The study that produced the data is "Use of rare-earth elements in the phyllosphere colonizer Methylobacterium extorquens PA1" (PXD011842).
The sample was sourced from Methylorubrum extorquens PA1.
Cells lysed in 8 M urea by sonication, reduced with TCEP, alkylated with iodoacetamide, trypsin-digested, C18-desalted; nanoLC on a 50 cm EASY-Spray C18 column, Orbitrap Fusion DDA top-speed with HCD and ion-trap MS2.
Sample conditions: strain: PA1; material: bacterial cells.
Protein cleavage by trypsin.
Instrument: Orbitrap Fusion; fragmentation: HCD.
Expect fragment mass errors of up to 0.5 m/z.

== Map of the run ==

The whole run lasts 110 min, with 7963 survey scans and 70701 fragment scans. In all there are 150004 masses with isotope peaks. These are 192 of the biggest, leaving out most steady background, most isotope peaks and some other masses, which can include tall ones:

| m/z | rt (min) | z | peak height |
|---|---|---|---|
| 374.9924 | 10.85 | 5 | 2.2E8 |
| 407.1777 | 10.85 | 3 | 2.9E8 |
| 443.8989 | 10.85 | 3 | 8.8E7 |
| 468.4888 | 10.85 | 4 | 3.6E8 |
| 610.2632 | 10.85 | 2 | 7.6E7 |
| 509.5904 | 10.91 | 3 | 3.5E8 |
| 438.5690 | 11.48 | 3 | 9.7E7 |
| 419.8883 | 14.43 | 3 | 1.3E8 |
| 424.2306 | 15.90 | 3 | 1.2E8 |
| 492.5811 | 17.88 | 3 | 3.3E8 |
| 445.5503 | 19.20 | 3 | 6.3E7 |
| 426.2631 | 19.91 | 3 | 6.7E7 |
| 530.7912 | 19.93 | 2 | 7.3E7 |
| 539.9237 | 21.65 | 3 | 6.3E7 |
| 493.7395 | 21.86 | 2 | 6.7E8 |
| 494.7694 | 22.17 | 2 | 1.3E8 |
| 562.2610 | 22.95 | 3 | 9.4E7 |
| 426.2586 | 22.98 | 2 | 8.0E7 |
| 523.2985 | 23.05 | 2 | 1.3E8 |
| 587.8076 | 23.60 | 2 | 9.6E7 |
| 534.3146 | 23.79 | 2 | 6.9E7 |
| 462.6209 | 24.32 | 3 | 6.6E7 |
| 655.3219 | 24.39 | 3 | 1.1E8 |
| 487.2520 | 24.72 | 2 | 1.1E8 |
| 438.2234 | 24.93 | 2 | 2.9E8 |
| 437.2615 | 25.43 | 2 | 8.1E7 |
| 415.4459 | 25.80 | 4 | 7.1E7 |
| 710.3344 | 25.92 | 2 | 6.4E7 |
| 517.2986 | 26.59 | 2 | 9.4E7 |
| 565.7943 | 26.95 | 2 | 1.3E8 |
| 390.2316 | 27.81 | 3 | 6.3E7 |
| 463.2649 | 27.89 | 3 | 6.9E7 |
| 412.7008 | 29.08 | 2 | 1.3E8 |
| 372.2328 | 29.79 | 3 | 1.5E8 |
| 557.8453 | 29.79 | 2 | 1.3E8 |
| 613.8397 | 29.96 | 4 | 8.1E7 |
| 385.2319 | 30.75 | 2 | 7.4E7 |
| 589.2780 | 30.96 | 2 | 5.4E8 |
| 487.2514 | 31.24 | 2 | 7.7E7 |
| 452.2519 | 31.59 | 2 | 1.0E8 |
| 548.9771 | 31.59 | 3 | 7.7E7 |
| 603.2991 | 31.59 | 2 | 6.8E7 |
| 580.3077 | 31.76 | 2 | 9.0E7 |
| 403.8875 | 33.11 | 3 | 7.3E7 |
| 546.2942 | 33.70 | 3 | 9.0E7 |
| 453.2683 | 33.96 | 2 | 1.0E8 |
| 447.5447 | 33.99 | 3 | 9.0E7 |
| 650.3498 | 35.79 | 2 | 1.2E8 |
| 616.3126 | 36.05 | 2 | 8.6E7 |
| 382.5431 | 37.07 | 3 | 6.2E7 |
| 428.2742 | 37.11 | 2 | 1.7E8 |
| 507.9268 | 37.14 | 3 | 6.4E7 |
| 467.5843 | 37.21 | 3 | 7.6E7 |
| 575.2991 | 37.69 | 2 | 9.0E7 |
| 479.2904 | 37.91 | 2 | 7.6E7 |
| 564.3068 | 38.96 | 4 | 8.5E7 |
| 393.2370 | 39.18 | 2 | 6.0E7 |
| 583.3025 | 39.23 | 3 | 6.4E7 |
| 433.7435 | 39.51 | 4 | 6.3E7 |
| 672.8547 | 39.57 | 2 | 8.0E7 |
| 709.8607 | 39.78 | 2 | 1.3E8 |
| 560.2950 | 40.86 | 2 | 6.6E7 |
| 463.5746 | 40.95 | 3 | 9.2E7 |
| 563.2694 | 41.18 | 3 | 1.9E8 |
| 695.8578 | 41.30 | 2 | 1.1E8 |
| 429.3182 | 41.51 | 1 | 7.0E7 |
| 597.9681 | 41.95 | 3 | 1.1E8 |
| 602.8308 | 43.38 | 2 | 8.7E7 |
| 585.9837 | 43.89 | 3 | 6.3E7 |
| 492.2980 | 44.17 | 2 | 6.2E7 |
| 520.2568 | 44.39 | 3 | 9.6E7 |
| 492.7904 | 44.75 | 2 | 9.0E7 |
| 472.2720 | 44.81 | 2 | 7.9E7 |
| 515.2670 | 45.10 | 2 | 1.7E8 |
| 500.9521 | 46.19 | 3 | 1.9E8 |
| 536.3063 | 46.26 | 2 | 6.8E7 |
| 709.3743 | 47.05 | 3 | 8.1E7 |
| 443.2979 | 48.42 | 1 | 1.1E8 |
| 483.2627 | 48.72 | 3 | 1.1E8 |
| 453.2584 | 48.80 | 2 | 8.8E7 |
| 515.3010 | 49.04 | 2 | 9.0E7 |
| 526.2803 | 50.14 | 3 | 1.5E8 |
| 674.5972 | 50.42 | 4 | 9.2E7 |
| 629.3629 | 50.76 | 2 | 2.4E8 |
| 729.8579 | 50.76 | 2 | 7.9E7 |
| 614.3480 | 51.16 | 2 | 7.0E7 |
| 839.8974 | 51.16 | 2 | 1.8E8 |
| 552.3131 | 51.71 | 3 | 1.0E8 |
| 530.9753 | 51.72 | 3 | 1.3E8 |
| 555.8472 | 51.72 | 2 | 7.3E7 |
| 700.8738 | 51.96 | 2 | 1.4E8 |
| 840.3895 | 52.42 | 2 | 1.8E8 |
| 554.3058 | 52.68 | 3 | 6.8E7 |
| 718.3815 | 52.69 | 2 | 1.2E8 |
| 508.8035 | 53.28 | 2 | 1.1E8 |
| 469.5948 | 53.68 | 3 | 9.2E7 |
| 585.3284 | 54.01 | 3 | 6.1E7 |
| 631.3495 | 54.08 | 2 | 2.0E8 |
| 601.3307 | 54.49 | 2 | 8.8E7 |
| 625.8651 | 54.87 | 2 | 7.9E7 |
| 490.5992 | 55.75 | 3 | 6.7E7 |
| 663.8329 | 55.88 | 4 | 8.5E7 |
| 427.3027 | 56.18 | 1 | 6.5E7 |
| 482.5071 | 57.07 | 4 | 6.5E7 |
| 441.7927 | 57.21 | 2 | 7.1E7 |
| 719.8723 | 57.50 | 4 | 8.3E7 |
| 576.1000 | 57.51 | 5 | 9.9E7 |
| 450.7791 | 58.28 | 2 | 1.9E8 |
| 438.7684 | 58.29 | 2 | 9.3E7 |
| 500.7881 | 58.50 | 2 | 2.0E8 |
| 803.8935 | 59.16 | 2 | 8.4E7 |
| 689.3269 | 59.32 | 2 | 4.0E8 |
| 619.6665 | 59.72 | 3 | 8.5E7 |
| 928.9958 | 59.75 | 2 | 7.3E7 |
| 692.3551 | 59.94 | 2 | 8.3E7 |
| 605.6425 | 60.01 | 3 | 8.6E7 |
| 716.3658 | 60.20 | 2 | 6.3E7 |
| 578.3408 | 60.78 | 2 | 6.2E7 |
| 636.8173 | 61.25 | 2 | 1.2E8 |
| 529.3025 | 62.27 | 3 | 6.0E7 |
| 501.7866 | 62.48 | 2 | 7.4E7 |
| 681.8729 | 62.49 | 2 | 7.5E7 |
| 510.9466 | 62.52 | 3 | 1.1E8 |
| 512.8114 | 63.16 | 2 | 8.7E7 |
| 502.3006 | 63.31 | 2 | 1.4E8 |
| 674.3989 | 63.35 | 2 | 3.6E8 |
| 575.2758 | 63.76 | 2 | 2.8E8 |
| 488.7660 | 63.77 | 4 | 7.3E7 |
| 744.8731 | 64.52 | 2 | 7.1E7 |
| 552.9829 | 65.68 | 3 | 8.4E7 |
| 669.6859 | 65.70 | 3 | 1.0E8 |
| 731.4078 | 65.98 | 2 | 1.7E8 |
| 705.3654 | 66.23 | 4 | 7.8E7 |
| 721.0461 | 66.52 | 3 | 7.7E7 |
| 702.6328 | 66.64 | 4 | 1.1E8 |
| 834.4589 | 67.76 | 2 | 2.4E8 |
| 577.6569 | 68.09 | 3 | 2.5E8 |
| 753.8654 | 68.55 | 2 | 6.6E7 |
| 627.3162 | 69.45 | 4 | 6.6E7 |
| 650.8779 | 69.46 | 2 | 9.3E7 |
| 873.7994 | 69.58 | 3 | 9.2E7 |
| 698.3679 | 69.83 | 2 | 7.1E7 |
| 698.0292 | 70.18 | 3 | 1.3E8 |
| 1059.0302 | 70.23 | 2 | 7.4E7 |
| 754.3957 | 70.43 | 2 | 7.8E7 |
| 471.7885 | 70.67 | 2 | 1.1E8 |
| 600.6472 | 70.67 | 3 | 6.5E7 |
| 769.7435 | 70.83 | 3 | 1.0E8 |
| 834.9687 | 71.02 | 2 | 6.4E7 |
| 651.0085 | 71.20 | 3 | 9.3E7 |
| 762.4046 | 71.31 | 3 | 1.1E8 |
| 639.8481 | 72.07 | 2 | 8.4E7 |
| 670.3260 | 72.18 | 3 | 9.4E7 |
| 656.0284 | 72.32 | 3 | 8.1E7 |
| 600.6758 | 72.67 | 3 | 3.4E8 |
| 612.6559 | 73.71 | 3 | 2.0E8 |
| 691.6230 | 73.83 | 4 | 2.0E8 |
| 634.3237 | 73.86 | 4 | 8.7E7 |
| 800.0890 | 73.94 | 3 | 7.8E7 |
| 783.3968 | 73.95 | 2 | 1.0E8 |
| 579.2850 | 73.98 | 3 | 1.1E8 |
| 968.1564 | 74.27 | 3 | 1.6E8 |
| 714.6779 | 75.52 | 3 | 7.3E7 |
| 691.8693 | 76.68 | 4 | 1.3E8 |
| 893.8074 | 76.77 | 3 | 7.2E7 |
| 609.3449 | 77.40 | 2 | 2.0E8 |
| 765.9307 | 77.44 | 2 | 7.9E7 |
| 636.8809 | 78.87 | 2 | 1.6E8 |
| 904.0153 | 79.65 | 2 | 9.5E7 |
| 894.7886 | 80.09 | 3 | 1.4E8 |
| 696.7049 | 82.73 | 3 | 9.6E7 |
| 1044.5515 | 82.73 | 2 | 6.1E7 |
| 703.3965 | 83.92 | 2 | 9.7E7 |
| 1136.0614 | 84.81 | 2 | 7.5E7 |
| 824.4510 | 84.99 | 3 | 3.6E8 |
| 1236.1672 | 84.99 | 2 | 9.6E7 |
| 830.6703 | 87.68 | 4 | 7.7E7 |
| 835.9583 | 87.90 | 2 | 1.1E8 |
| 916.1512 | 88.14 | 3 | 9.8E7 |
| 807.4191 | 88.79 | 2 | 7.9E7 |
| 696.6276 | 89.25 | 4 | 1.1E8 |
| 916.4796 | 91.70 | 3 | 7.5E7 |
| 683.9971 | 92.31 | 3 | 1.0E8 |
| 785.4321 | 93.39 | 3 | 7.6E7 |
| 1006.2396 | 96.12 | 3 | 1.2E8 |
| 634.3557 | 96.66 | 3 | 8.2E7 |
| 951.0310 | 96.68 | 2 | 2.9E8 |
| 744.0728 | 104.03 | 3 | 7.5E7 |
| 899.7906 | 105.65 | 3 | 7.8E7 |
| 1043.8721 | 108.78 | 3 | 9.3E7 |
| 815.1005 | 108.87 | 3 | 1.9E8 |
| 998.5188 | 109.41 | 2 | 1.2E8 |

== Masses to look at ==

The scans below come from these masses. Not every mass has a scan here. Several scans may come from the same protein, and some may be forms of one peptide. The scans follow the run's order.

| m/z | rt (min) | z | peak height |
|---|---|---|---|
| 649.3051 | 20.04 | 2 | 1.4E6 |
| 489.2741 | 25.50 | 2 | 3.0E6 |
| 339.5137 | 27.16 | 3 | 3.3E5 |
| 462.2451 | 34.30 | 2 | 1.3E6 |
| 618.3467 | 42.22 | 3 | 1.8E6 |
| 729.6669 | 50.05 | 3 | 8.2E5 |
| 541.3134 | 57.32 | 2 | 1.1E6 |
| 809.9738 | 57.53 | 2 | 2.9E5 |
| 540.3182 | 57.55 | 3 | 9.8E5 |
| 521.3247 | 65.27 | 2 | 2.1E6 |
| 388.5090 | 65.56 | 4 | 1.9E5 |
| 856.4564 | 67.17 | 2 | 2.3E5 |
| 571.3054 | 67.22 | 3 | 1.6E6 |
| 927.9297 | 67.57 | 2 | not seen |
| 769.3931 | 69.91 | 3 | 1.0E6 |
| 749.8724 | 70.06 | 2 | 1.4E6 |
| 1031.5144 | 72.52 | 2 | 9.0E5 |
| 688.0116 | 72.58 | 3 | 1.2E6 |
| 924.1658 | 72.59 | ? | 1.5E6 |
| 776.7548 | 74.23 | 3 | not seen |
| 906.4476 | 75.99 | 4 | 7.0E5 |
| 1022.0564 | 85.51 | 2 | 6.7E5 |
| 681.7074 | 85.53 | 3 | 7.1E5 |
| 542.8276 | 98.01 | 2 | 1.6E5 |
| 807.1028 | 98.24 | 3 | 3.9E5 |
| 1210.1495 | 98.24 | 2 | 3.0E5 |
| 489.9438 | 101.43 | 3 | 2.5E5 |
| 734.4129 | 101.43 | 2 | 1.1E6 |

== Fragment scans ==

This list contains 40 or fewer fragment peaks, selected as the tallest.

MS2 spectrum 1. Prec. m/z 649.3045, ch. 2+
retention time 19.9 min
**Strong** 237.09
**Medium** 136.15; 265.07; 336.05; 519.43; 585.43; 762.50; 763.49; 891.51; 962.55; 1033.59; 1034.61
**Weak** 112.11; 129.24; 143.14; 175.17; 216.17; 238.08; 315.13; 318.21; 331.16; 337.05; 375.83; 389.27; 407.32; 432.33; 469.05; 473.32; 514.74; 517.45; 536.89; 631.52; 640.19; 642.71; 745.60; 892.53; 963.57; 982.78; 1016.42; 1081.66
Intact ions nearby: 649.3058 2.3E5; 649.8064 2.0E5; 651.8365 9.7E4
Proposed peptide: TYAAENESTGVR
Probability: 0.99
Close rivals: none close
From: SDR family NAD(P)-dependent oxidoreductase (KEC54_22170, A0AAX3WQI0, Methylorubrum extorquens)
Peak labels: imm. Y 136.15 | y1+ 175.17 | a2+ 237.09 | b2+ 265.07 | b3-H2O+ 318.21 | y3+ 331.16 | b3+ 336.05 | b4-H2O+ 389.27 | b4+ 407.32 | y4+ 432.33 | y10++ 517.45 | y5+ 519.43 | y6-NH3+ 631.52 | y7+ 762.50 | y7+ isotope 763.49 | y8+ 891.51 | y8+ isotope 892.53 | y9+ 962.55 | y9+ isotope 963.57 | y10+ 1033.59 | y10+ isotope 1034.61

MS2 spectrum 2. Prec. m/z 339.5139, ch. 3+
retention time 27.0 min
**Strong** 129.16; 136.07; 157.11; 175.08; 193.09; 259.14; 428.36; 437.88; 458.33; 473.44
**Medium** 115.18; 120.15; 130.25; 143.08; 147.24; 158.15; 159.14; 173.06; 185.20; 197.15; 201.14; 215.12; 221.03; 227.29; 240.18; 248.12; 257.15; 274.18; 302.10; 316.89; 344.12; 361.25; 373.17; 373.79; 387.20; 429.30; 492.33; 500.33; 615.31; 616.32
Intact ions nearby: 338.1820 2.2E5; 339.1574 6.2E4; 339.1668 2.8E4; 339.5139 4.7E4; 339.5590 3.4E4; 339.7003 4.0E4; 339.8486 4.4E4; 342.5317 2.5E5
Proposed peptide: AAELDRWR
Probability: 0.99
Close rivals: none close
From: Putative phytoene synthase (TK0001_4083, A0A2N9ATM4, Methylorubrum extorquens)
Peak labels: a2+ 115.18 | b2+ 143.08 | y1-H2O+ 157.11 | y1+ 175.08 | b4++ 193.09 | y3++ 259.14 | y4++ 316.89 | y2-NH3+ 344.12 | y2+ 361.25 | y5++ 373.17 | y6++ 437.88 | y7++ 473.44 | b5+ 500.33

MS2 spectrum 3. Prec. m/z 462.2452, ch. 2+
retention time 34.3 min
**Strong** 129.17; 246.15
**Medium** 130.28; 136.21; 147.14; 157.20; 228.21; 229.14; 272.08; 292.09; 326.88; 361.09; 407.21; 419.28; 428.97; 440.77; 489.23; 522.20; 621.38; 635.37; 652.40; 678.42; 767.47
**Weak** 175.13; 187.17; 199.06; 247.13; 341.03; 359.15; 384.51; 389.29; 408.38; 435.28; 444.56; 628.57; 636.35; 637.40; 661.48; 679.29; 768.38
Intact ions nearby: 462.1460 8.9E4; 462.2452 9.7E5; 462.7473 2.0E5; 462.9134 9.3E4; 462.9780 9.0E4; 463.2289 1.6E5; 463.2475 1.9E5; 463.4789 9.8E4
Proposed peptide: no confident match

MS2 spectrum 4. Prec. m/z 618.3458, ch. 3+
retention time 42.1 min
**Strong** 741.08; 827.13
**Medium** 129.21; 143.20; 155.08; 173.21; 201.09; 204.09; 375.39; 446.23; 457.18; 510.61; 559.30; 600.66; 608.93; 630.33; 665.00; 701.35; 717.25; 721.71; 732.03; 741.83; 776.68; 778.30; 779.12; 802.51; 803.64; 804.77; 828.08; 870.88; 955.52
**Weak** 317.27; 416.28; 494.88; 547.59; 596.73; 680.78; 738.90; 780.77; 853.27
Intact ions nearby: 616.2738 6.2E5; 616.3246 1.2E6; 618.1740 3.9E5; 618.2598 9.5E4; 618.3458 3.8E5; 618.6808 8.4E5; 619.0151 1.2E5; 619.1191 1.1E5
Proposed peptide: ISTAPTRGPAVTAAIAAER
Probability: 0.99
Close rivals: none close
From: Glycolate oxidase subunit GlcE (glcE, A0AAX3WJ12, Methylorubrum extorquens)
Peak labels: a2+ 173.21 | b2+ 201.09 | y4+ 446.23 | y5+ 559.30 | y6+ 630.33 | y7+ 701.35 | y15++ 741.08 | y16++ 776.68 | y8+ 802.51 | y17++ 827.13 | y18++ 870.88 | y10-NH3+ 955.52

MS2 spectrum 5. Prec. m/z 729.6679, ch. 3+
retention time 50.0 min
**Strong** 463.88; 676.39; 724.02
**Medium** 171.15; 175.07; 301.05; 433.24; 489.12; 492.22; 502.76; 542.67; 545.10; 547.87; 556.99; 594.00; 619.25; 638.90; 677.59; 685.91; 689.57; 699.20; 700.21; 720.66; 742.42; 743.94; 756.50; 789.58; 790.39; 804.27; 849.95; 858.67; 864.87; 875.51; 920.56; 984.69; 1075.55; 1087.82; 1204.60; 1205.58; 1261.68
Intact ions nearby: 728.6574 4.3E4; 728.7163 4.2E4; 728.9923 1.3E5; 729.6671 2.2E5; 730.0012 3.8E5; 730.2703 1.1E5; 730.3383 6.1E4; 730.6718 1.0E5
Proposed peptide: NAERFDAAEAEGHLGEWER
Probability: 0.99
Close rivals: none close
From: a variant or close relative of Metal-dependent carboxypeptidase (KEC54_01125, A0AAX3WHS1, Methylorubrum extorquens)
Peak labels: y1+ 175.07 | y7++ 463.88 | y8++ 492.22 | b9++ 502.76 | y9-H2O++ 547.87 | y9++ 556.99 | b11-H2O++ 594.00 | y4+ 619.25 | y5+ 676.39 | b13++ 700.21 | parent-H2O+++ 724.02 | b14++ 756.50 | y6+ 789.58 | y6+ isotope 790.39 | b7+ 804.27 | b8+ 875.51 | b10+ 1075.55 | b11+ 1204.60 | b12+ 1261.68

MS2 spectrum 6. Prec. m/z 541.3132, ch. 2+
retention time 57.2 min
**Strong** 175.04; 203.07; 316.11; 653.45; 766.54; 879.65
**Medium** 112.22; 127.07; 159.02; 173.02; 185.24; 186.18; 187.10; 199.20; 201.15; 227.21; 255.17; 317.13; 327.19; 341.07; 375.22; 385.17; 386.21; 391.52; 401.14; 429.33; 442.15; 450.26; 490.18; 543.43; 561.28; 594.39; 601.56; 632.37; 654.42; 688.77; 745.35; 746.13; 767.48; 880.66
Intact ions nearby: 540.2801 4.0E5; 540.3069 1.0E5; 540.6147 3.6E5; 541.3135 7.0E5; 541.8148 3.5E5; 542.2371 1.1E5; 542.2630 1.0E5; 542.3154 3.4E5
Proposed peptide: AMLLNPGPLR
Probability: 0.99
Close rivals: none close
From: SDR family NAD(P)-dependent oxidoreductase (KEC54_22170, A0AAX3WQI0, Methylorubrum extorquens)
Peak labels: y1+ or a2+ 175.04 | b2+ 203.07 | b3+ 316.11 | y6++ 327.19 | y3+ 385.17 | a4+ 401.14 | b4+ 429.33 | y4+ 442.15 | b5+ 543.43 | y6+ 653.45 | y6+ isotope 654.42 | y7+ 766.54 | y7+ isotope 767.48 | y8+ 879.65 | y8+ isotope 880.66

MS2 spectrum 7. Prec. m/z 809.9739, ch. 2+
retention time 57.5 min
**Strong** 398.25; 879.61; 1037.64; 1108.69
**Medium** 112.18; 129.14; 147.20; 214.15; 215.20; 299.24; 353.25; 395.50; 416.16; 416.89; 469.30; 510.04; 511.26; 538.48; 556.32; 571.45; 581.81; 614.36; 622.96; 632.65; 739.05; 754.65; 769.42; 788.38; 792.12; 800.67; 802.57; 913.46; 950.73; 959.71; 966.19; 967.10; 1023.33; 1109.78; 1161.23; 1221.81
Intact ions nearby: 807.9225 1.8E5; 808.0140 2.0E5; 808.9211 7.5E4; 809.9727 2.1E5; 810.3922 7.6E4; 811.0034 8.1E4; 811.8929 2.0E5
Proposed peptide: AAALALASAGAHVVAVAR
Probability: 0.99
Close rivals: none close
From: SDR family NAD(P)-dependent oxidoreductase (KEC54_22170, A0AAX3WQI0, Methylorubrum extorquens)
Peak labels: b3+ 214.15 | a4+ 299.24 | b5+ 398.25 | y4+ 416.16 | b6+ 511.26 | y6+ 614.36 | y16++ 739.05 | a10+ 769.42 | parent-H2O++ 800.67 | y9+ 879.61 | y10+ 950.73 | y11+ 1037.64 | y12+ 1108.69 | y12+ isotope 1109.78 | y13+ 1221.81

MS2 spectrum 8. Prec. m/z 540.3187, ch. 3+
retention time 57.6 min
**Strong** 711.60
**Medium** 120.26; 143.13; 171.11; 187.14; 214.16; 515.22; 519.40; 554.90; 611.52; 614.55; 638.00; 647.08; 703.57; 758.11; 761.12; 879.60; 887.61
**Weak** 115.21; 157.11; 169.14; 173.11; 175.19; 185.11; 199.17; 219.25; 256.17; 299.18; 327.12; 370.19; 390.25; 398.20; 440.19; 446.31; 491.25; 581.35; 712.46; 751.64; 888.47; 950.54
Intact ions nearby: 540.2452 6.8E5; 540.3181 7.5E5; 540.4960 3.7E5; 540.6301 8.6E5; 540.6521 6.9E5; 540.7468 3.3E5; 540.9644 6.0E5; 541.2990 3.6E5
The same neutral mass as scan 7, at another charge and at about the same time. Shared peaks include that scan's b3+, y6+, y9+ and y10+.
Proposed peptide: AAALALASAGAHVVAVAR
Probability: 0.99
Close rivals: none close
From: SDR family NAD(P)-dependent oxidoreductase (KEC54_22170, A0AAX3WQI0, Methylorubrum extorquens)
Peak labels: a2+ 115.21 | b2+ 143.13 | y1-H2O+ 157.11 | y3++ 173.11 | y1+ 175.19 | b3+ 214.16 | b6++ 256.17 | b4+ or y3-H2O+ 327.12 | b10-H2O++ 390.25 | y9++ 440.19 | y5+ 515.22 | y11++ 519.40 | y12++ 554.90 | y13++ 611.52 | y6+ 614.55 | b15++ or y14-H2O++ 638.00 | y14++ 647.08 | y15++ 703.57 | y7+ 751.64 | y9+ 879.60 | y10+ 950.54

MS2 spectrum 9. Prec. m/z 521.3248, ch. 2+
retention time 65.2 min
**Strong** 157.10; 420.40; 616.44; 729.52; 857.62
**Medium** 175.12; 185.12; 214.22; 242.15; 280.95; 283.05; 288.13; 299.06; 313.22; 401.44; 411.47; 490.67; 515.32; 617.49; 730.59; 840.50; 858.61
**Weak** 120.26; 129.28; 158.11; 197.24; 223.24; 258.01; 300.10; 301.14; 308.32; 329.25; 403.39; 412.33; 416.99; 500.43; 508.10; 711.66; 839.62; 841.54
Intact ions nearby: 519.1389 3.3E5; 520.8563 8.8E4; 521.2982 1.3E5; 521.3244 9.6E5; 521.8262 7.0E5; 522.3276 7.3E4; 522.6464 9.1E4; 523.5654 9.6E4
Proposed peptide: ALQLTNILR
Probability: 0.99
Close rivals: none close
From: Putative phytoene synthase (TK0001_4083, A0A2N9ATM4, Methylorubrum extorquens)
Peak labels: a2+ or y1-H2O+ 157.10 | y1+ 175.12 | b2+ 185.12 | y2+ 288.13 | b3+ 313.22 | y3+ 401.44 | y7-H2O++ 420.40 | y4+ 515.32 | y5+ 616.44 | y5+ isotope 617.49 | y6+ 729.52 | y6+ isotope 730.59 | y7-NH3+ 840.50 | y7-NH3+ isotope 841.54 | y7+ 857.62 | y7+ isotope 858.61

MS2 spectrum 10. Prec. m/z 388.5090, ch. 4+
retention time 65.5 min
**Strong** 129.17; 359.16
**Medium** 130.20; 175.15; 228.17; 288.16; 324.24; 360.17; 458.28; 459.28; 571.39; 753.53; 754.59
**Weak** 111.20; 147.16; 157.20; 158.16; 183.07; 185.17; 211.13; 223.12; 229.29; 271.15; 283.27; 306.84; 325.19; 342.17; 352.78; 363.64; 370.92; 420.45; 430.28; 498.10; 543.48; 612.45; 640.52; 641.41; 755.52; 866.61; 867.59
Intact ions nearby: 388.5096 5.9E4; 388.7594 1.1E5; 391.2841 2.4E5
Proposed peptide: VKPGKFPLLLVALR
Probability: 0.99
Close rivals: none close
From: Putative phytoene synthase (TK0001_4083, A0A2N9ATM4, Methylorubrum extorquens)
Peak labels: y1-H2O+ 157.20 | y1+ 175.15 | b2-NH3+ 211.13 | b2+ 228.17 | y2-NH3+ 271.15 | y2+ 288.16 | y3-NH3+ 342.17 | y3+ 359.16 | y3+ isotope 360.17 | y4+ 458.28 | y4+ isotope 459.28 | y5+ 571.39 | b8+ 867.59

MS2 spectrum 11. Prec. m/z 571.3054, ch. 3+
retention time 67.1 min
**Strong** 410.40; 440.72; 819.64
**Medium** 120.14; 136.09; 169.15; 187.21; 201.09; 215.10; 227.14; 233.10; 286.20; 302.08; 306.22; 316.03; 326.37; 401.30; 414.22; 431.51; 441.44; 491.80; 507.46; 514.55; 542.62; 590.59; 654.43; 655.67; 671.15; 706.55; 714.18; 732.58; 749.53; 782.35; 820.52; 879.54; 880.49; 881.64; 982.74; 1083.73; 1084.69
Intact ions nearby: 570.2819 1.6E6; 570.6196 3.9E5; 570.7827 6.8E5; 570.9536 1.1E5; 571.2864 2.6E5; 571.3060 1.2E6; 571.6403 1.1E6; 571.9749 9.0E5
Proposed peptide: VDADEVTYPAHILLR
Probability: 0.99
Close rivals: none close
From: Metal-dependent carboxypeptidase (KEC54_01125, A0AAX3WHS1, Methylorubrum extorquens)
Peak labels: imm. Y 136.09 | a2+ 187.21 | b2+ 215.10 | b3+ 286.20 | y5++ 326.37 | y3+ or b4+ 401.30 | y7++ 410.40 | y8++ 491.80 | y4+ 514.55 | y9++ 542.62 | y12++ 714.18 | y13++ 749.53 | y7+ 819.64 | y7+ isotope 820.52 | y8+ 982.74 | y9+ 1083.73 | y9+ isotope 1084.69

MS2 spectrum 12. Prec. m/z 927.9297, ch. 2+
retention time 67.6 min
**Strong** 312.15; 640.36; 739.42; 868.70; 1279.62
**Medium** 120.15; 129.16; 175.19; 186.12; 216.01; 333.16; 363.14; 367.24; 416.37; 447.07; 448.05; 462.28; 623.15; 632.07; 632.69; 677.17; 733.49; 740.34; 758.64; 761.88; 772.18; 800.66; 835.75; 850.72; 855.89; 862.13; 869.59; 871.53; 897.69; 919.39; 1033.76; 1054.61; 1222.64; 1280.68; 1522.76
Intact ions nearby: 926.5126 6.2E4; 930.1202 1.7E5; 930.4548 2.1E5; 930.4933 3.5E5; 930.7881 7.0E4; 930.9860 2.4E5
Proposed peptide: [Carbamyl]-AAFGGEGPAWEAENLHR
Probability: 0.80
Close rivals: something unlisted, 0.20
From: Metal-dependent carboxypeptidase (KEC54_01125, A0AAX3WHS1, Methylorubrum extorquens), if the peptide is right
Peak labels: imm. F 120.15 | y1+ 175.19 | b2+ 186.12 | y2+ 312.15 | b3+ 333.16 | b5+ 447.07 | y11++ 640.36 | y13++ 733.49 | y6+ 739.42 | y6+ isotope 740.34 | y14++ 761.88 | y15++ 835.75 | parent-H2O++ 919.39 | y8+ 1054.61 | y10+ 1222.64 | y11+ 1279.62 | y11+ isotope 1280.68 | y14+ 1522.76

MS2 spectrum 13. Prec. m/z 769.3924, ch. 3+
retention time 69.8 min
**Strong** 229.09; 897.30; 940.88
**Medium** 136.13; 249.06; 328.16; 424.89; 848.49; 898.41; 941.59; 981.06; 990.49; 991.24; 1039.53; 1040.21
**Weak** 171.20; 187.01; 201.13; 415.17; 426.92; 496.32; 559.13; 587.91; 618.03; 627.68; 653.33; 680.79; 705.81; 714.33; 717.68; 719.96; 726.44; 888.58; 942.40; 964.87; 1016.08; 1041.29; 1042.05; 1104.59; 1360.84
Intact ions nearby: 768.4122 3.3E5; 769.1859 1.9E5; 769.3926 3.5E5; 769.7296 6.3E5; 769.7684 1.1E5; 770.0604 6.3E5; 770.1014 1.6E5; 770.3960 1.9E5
Proposed peptide: unknown

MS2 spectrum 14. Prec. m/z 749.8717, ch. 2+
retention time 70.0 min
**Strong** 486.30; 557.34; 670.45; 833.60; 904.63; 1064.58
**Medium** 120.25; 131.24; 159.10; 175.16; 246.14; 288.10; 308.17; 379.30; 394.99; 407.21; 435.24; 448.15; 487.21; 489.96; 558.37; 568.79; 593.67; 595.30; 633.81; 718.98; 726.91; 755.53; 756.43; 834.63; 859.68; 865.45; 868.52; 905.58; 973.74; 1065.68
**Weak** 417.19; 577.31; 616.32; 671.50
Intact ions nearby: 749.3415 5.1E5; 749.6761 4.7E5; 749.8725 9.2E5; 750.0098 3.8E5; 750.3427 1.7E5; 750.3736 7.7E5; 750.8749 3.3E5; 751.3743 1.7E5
Proposed peptide: SAEFC[Carbamidomethyl]AYLAPTLR
Probability: 0.98
Close rivals: none close
From: Metal-dependent carboxypeptidase (KEC54_01125, A0AAX3WHS1, Methylorubrum extorquens)
Peak labels: imm. F 120.25 | a2+ 131.24 | b2+ 159.10 | y1+ 175.16 | b3+ 288.10 | a4+ 407.21 | b4-H2O+ 417.19 | b4+ 435.24 | y4+ 486.30 | y4+ isotope 487.21 | y5+ 557.34 | y5+ isotope 558.37 | b5-H2O+ 577.31 | b5+ 595.30 | y6+ 670.45 | y6+ isotope 671.50 | y7+ 833.60 | y7+ isotope 834.63 | y8+ 904.63 | y8+ isotope 905.58 | y9+ 1064.58 | y9+ isotope 1065.68

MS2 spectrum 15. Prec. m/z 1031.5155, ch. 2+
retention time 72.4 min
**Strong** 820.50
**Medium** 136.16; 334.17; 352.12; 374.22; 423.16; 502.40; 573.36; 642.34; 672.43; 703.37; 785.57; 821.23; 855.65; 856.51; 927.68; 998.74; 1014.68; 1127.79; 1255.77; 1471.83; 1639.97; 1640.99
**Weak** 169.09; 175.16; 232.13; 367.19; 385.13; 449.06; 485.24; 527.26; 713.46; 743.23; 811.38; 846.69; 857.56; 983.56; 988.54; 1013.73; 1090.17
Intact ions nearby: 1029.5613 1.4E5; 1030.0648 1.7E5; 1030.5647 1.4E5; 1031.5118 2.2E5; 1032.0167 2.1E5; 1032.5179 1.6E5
Proposed peptide: TSYAPASEQEAAAIVAQAAGR
Probability: 0.99
Close rivals: none close
From: Glycolate oxidase subunit GlcE (glcE, A0AAX3WJ12, Methylorubrum extorquens)
Peak labels: imm. Y 136.16 | y1+ 175.16 | y2+ 232.13 | b3-H2O+ 334.17 | b3+ 352.12 | y4+ 374.22 | b4+ 423.16 | y5-NH3+ 485.24 | y5+ or b5-H2O+ 502.40 | y6+ 573.36 | y7+ 672.43 | y8+ 785.57 | y17-H2O++ 811.38 | y17++ 820.50 | y9+ 856.51 | y9+ isotope 857.56 | y10+ 927.68 | y11+ 998.74 | y12+ 1127.79 | y13+ 1255.77 | y15+ 1471.83 | y17+ 1639.97 | y17+ isotope 1640.99

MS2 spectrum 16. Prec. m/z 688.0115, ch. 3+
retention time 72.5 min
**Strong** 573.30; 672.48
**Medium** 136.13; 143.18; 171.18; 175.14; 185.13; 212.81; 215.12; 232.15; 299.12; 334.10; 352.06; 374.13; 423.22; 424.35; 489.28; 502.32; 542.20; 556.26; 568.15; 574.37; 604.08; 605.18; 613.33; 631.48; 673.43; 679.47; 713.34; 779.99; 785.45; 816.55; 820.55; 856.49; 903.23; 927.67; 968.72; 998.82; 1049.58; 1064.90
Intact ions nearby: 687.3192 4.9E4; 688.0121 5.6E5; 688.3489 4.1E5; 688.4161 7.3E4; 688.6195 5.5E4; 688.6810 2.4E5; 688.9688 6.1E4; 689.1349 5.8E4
Same neutral mass as scan 15, at another charge and at about the same time. Recurring here: that scan's y2+, y4+, y6+, y7+, y8+, y9+, y10+ and y17++.
Proposed peptide: TSYAPASEQEAAAIVAQAAGR
Probability: 0.99
Close rivals: none close
From: Glycolate oxidase subunit GlcE (glcE, A0AAX3WJ12, Methylorubrum extorquens)
Peak labels: imm. Y 136.13 | b2-H2O+ 171.18 | y1+ 175.14 | y2-NH3+ 215.12 | y2+ 232.15 | b3-H2O+ 334.10 | b3+ 352.06 | y4+ 374.13 | b4+ 423.22 | y5+ 502.32 | y6-NH3+ 556.26 | b11++ 568.15 | y6+ 573.30 | y6+ isotope 574.37 | b12++ 604.08 | y7+ 672.48 | y7+ isotope 673.43 | y8+ 785.45 | y17++ 820.55 | y9+ 856.49 | y10+ 927.67

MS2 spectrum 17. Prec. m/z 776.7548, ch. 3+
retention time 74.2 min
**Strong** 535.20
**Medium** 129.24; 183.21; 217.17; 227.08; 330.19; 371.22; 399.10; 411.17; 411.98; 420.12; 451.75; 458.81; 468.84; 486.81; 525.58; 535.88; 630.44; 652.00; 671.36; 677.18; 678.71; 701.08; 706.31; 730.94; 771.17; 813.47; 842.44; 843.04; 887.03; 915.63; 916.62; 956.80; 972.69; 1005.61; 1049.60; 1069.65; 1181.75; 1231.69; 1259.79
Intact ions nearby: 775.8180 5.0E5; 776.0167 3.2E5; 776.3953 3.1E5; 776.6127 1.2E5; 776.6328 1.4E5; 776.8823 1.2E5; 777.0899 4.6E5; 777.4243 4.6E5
Proposed peptide: ERQAADAPPLPLPGPFPVATQR
Probability: 0.90
Close rivals: none close
From: a variant or close relative of Metal-dependent carboxypeptidase (KEC54_01125, A0AAX3WHS1, Methylorubrum extorquens)
Peak labels: b9++ 468.84 | y9++ 486.81 | b10++ 525.58 | y10++ 535.20 | b12++ 630.44 | b6+ or y6+ 671.36 | parent-H2O+++ 771.17 | y17++ 887.03 | y8+ 915.63 | y9+ 972.69 | b10+ 1049.60 | y10+ 1069.65 | b12+ 1259.79

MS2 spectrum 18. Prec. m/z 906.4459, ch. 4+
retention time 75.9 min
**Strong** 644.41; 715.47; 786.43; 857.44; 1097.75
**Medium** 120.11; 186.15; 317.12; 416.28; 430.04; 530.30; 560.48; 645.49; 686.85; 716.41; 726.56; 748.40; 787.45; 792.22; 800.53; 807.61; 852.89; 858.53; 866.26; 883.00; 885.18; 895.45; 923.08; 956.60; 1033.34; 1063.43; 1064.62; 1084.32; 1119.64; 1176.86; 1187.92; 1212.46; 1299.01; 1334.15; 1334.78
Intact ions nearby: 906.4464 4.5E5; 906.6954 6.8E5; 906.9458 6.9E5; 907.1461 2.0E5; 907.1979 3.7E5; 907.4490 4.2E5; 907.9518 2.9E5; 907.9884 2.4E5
Proposed peptide: GQMLPFEPMDHRPLLGSTGEPTFGAVAAANNSGPR
Probability: 0.90
Close rivals: none close
From: Glycolate oxidase subunit GlcE (glcE, A0AAX3WJ12, Methylorubrum extorquens)
Peak labels: imm. F 120.11 | b2+ 186.15 | b3+ 317.12 | y4+ 416.28 | y5+ 530.30 | y6+ 644.41 | y6+ isotope 645.49 | y7+ 715.47 | y7+ isotope 716.41 | y8+ 786.43 | y8+ isotope 787.45 | y9+ 857.44 | y9+ isotope 858.53 | b24+++ 866.26 | y10+ 956.60 | b19++ 1033.34 | b20++ 1097.75 | b24++ 1299.01 | b25++ 1334.15

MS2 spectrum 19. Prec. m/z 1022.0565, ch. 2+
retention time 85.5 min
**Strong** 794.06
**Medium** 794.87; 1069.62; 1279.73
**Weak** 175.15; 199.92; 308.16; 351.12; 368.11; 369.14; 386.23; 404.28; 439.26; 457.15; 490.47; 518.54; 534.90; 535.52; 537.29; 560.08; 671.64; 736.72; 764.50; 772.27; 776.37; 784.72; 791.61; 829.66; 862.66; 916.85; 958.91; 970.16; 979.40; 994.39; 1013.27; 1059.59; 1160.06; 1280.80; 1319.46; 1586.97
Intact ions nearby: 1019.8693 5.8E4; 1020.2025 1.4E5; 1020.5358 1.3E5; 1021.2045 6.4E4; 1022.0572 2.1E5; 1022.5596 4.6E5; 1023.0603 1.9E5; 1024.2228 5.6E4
Compared with scan 17, this peptide measures about 285.14 Da lighter. The peaks in common include that scan's y10+ and y10++. Moved by the same mass: that scan's b10+ to 764.50 (b8+ here).
Proposed peptide: QAADAPPLPLPGPFPVATQR
Probability: 0.90
Close rivals: none close
From: a variant or close relative of Metal-dependent carboxypeptidase (KEC54_01125, A0AAX3WHS1, Methylorubrum extorquens)
Peak labels: y1+ 175.15 | b4-H2O+ 368.11 | y3+ 404.28 | b5-H2O+ 439.26 | b5+ 457.15 | y10++ 535.52 | b6-NH3+ 537.29 | b8+ 764.50 | y15++ 794.06 | y16++ 829.66 | parent-H2O++ 1013.27 | y10+ 1069.62 | y12+ 1279.73 | y12+ isotope 1280.80 | y15+ 1586.97

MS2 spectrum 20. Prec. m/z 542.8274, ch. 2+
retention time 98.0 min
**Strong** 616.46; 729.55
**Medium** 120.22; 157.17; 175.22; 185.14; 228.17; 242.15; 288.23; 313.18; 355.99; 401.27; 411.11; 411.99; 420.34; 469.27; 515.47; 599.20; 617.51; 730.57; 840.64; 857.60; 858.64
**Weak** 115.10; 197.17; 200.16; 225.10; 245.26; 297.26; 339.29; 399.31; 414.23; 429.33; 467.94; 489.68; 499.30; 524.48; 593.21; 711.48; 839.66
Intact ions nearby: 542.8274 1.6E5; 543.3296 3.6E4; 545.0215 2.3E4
Compared with scan 9, this peptide measures about 43.01 Da heavier. The peaks in common include scan 9's y1+, y2+, y3+, y4+, y5+, y6+ and y7+. Moved by the same mass: scan 9's b2+ to 228.17.
Proposed peptide: [Carbamyl]-ALQLTNILR
Probability: 0.85
Close rivals: something unlisted, 0.15
From: Putative phytoene synthase (TK0001_4083, A0A2N9ATM4, Methylorubrum extorquens)
Peak labels: b1+ 115.10 | y1-H2O+ 157.17 | y1+ 175.22 | a2+ 200.16 | b2+ 228.17 | y2+ 288.23 | b3-NH3+ 339.29 | y3+ 401.27 | y7-H2O++ 420.34 | y7++ 429.33 | b4+ 469.27 | y4+ 515.47 | y5+ 616.46 | y5+ isotope 617.51 | y6-H2O+ 711.48 | y6+ 729.55 | y6+ isotope 730.57 | y7-H2O+ 839.66 | y7-NH3+ 840.64 | y7+ 857.60 | y7+ isotope 858.64

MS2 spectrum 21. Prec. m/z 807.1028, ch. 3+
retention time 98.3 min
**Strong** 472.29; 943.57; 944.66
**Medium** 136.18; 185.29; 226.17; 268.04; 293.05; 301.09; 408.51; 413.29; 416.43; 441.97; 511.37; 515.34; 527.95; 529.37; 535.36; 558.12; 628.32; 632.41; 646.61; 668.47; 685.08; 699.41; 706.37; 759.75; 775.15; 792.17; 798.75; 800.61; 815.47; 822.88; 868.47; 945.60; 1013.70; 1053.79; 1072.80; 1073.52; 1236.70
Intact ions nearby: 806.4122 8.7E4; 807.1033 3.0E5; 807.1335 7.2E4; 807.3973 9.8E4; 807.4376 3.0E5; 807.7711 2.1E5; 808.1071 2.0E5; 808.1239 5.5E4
Proposed peptide: ATLAATGLTGITLYEPAEMVVAAR
Probability: 0.90
Close rivals: none close
From: Glycolate oxidase subunit GlcE (glcE, A0AAX3WJ12, Methylorubrum extorquens)
Peak labels: imm. Y 136.18 | y4+ 416.43 | y9++ 472.29 | b6-H2O+ 511.37 | y5+ 515.34 | b6+ 529.37 | y6+ 646.61 | b8+ 699.41 | b9+ 800.61 | b17++ 822.88 | y9+ 943.57 | y9+ isotope 944.66 | b12-H2O+ 1053.79 | y10+ 1072.80

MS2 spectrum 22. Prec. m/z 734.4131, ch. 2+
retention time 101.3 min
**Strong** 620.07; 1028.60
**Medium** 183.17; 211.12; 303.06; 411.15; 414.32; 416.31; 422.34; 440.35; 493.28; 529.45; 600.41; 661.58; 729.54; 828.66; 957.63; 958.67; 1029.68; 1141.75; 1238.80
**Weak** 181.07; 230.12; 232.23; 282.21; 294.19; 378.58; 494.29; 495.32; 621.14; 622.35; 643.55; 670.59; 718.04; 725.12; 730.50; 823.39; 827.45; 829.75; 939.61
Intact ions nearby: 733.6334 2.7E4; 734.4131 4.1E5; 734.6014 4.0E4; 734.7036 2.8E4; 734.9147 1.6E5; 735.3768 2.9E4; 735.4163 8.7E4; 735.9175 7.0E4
Proposed peptide: AGTPLAEVEALLAGR
Probability: 0.99
Close rivals: none close
From: Glycolate oxidase subunit GlcE (glcE, A0AAX3WJ12, Methylorubrum extorquens)
Peak labels: b3+ 230.12 | y2+ 232.23 | y4+ 416.31 | b5-H2O+ 422.34 | b5+ 440.35 | b6-H2O+ 493.28 | b6-H2O+ isotope 494.29 | y5+ 529.45 | y6+ 600.41 | y12++ 620.07 | y13-H2O++ 661.58 | y13++ 670.59 | y7+ 729.54 | y7+ isotope 730.50 | y8+ 828.66 | y8+ isotope 829.75 | b10+ 939.61 | y9+ 957.63 | y9+ isotope 958.67 | y10+ 1028.60 | y10+ isotope 1029.68 | y11+ 1141.75 | y12+ 1238.80

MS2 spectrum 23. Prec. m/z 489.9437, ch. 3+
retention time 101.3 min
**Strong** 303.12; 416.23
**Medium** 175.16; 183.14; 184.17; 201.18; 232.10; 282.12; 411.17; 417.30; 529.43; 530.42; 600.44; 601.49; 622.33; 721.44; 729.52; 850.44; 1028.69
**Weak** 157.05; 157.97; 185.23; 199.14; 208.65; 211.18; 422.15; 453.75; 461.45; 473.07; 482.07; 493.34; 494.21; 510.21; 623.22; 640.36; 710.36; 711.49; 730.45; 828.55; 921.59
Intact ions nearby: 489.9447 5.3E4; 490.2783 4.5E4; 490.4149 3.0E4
Same neutral mass as scan 22, in a different charge state and at about the same time. Shared peaks include scan 22's y2+, y4+, y5+, y6+, y7+, y8+ and y10+.
Proposed peptide: AGTPLAEVEALLAGR
Probability: 0.99
Close rivals: none close
From: Glycolate oxidase subunit GlcE (glcE, A0AAX3WJ12, Methylorubrum extorquens)
Peak labels: y1-H2O+ 157.05 | y1+ 175.16 | y4++ 208.65 | y2+ 232.10 | y3+ 303.12 | y4+ 416.23 | y4+ isotope 417.30 | b5-H2O+ 422.15 | b10-H2O++ 461.45 | b6-H2O+ 493.34 | y5+ 529.43 | y5+ isotope 530.42 | y6+ 600.44 | y6+ isotope 601.49 | b7-H2O+ 622.33 | b7-H2O+ isotope 623.22 | b7+ 640.36 | b8-H2O+ 721.44 | y7+ 729.52 | y7+ isotope 730.45 | y8+ 828.55 | b9-H2O+ 850.44 | b10-H2O+ 921.59 | y10+ 1028.69

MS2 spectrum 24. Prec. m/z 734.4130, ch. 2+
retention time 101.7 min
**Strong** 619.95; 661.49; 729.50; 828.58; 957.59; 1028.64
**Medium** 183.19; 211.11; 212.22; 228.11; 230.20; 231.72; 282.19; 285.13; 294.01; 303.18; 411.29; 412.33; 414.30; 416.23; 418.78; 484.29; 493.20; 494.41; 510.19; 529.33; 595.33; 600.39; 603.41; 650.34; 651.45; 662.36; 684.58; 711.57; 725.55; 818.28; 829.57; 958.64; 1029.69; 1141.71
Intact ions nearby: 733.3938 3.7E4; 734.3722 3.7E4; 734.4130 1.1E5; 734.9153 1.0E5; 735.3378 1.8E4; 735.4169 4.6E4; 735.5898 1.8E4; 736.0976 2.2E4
Same precursor as scan 22 and at about the same time. Recurring here: that scan's y5+, y6+, y7+, y8+, y9+, y10+, y11+ and y12++.
Proposed peptide: AGTPLAEVEALLAGR
Probability: 0.99
Close rivals: none close
From: Glycolate oxidase subunit GlcE (glcE, A0AAX3WJ12, Methylorubrum extorquens)
Peak labels: b3+ 230.20 | y3-H2O+ 285.13 | y3+ 303.18 | a5+ 412.33 | y4+ 416.23 | y5+ 529.33 | y6+ 600.39 | y12++ 619.95 | y13-H2O++ 661.49 | parent-H2O++ 725.55 | y7+ 729.50 | y8+ 828.58 | y8+ isotope 829.57 | y9+ 957.59 | y9+ isotope 958.64 | y10+ 1028.64 | y10+ isotope 1029.69 | y11+ 1141.71

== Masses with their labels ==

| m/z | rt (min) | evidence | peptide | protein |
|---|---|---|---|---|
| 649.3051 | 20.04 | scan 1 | TYAAENESTGVR | SDR family NAD(P)-dependent oxidoreductase (A0AAX3WQI0) |
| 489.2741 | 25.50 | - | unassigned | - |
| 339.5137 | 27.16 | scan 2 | AAELDRWR | Putative phytoene synthase (A0A2N9ATM4) |
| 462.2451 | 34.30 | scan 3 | unassigned | - |
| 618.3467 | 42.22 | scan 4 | ISTAPTRGPAVTAAIAAER | glcE |
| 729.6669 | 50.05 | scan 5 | NAERFDAAEAEGHLGEWER | a variant or close relative of Metal-dependent carboxypeptidase (A0AAX3WHS1) |
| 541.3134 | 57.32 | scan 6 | AMLLNPGPLR | SDR family NAD(P)-dependent oxidoreductase (A0AAX3WQI0) |
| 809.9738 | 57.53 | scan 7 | AAALALASAGAHVVAVAR | SDR family NAD(P)-dependent oxidoreductase (A0AAX3WQI0) |
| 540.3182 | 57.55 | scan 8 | AAALALASAGAHVVAVAR | SDR family NAD(P)-dependent oxidoreductase (A0AAX3WQI0) |
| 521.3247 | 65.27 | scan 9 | ALQLTNILR | Putative phytoene synthase (A0A2N9ATM4) |
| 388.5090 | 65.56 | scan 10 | VKPGKFPLLLVALR | Putative phytoene synthase (A0A2N9ATM4) |
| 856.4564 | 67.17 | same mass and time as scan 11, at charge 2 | VDADEVTYPAHILLR | Metal-dependent carboxypeptidase (A0AAX3WHS1) |
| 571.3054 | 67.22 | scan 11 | VDADEVTYPAHILLR | Metal-dependent carboxypeptidase (A0AAX3WHS1) |
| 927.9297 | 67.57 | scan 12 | [Carbamyl]-AAFGGEGPAWEAENLHR (uncertain) | Metal-dependent carboxypeptidase (A0AAX3WHS1), if the peptide is right |
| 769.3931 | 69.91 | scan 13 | unassigned | - |
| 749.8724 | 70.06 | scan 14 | SAEFC[Carbamidomethyl]AYLAPTLR | Metal-dependent carboxypeptidase (A0AAX3WHS1) |
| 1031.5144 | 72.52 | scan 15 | TSYAPASEQEAAAIVAQAAGR | glcE |
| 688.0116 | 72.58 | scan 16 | TSYAPASEQEAAAIVAQAAGR | glcE |
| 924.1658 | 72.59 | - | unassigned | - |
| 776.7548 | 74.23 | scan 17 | ERQAADAPPLPLPGPFPVATQR | a variant or close relative of Metal-dependent carboxypeptidase (A0AAX3WHS1) |
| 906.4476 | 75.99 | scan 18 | GQMLPFEPMDHRPLLGSTGEPTFGAVAAANNSGPR | glcE |
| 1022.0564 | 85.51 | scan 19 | QAADAPPLPLPGPFPVATQR | a variant or close relative of Metal-dependent carboxypeptidase (A0AAX3WHS1) |
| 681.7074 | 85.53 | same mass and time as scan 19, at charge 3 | QAADAPPLPLPGPFPVATQR | a variant or close relative of Metal-dependent carboxypeptidase (A0AAX3WHS1) |
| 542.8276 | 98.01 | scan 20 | [Carbamyl]-ALQLTNILR | Putative phytoene synthase (A0A2N9ATM4) |
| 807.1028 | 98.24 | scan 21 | ATLAATGLTGITLYEPAEMVVAAR | glcE |
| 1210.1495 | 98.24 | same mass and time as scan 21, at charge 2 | ATLAATGLTGITLYEPAEMVVAAR | glcE |
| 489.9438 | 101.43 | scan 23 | AGTPLAEVEALLAGR | glcE |
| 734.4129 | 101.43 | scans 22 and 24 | AGTPLAEVEALLAGR | glcE |

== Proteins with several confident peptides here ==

- Scans 1, 6, 7 and 8: 3 peptides of SDR family NAD(P)-dependent oxidoreductase (KEC54_22170, A0AAX3WQI0, Methylorubrum extorquens). These scans cover residues 23-40 and 171-192 of its 247 residues.
- Scans 2, 9, 10 and 20: 3 peptides of Putative phytoene synthase (TK0001_4083, A0A2N9ATM4, Methylorubrum extorquens). These scans cover residues 64-71, 162-170 and 266-279 of its 283 residues.
- Scans 4, 15, 16, 18, 21, 22, 23 and 24: 5 peptides of Glycolate oxidase subunit GlcE (glcE, A0AAX3WJ12, Methylorubrum extorquens). These scans cover residues 2-22, 45-118 and 289-307 of its 396 residues.
- Scans 5, 11, 14, 17 and 19: 5 peptides of Metal-dependent carboxypeptidase (KEC54_01125, A0AAX3WHS1, Methylorubrum extorquens) or of its close relatives. Scan 12 may belong here too.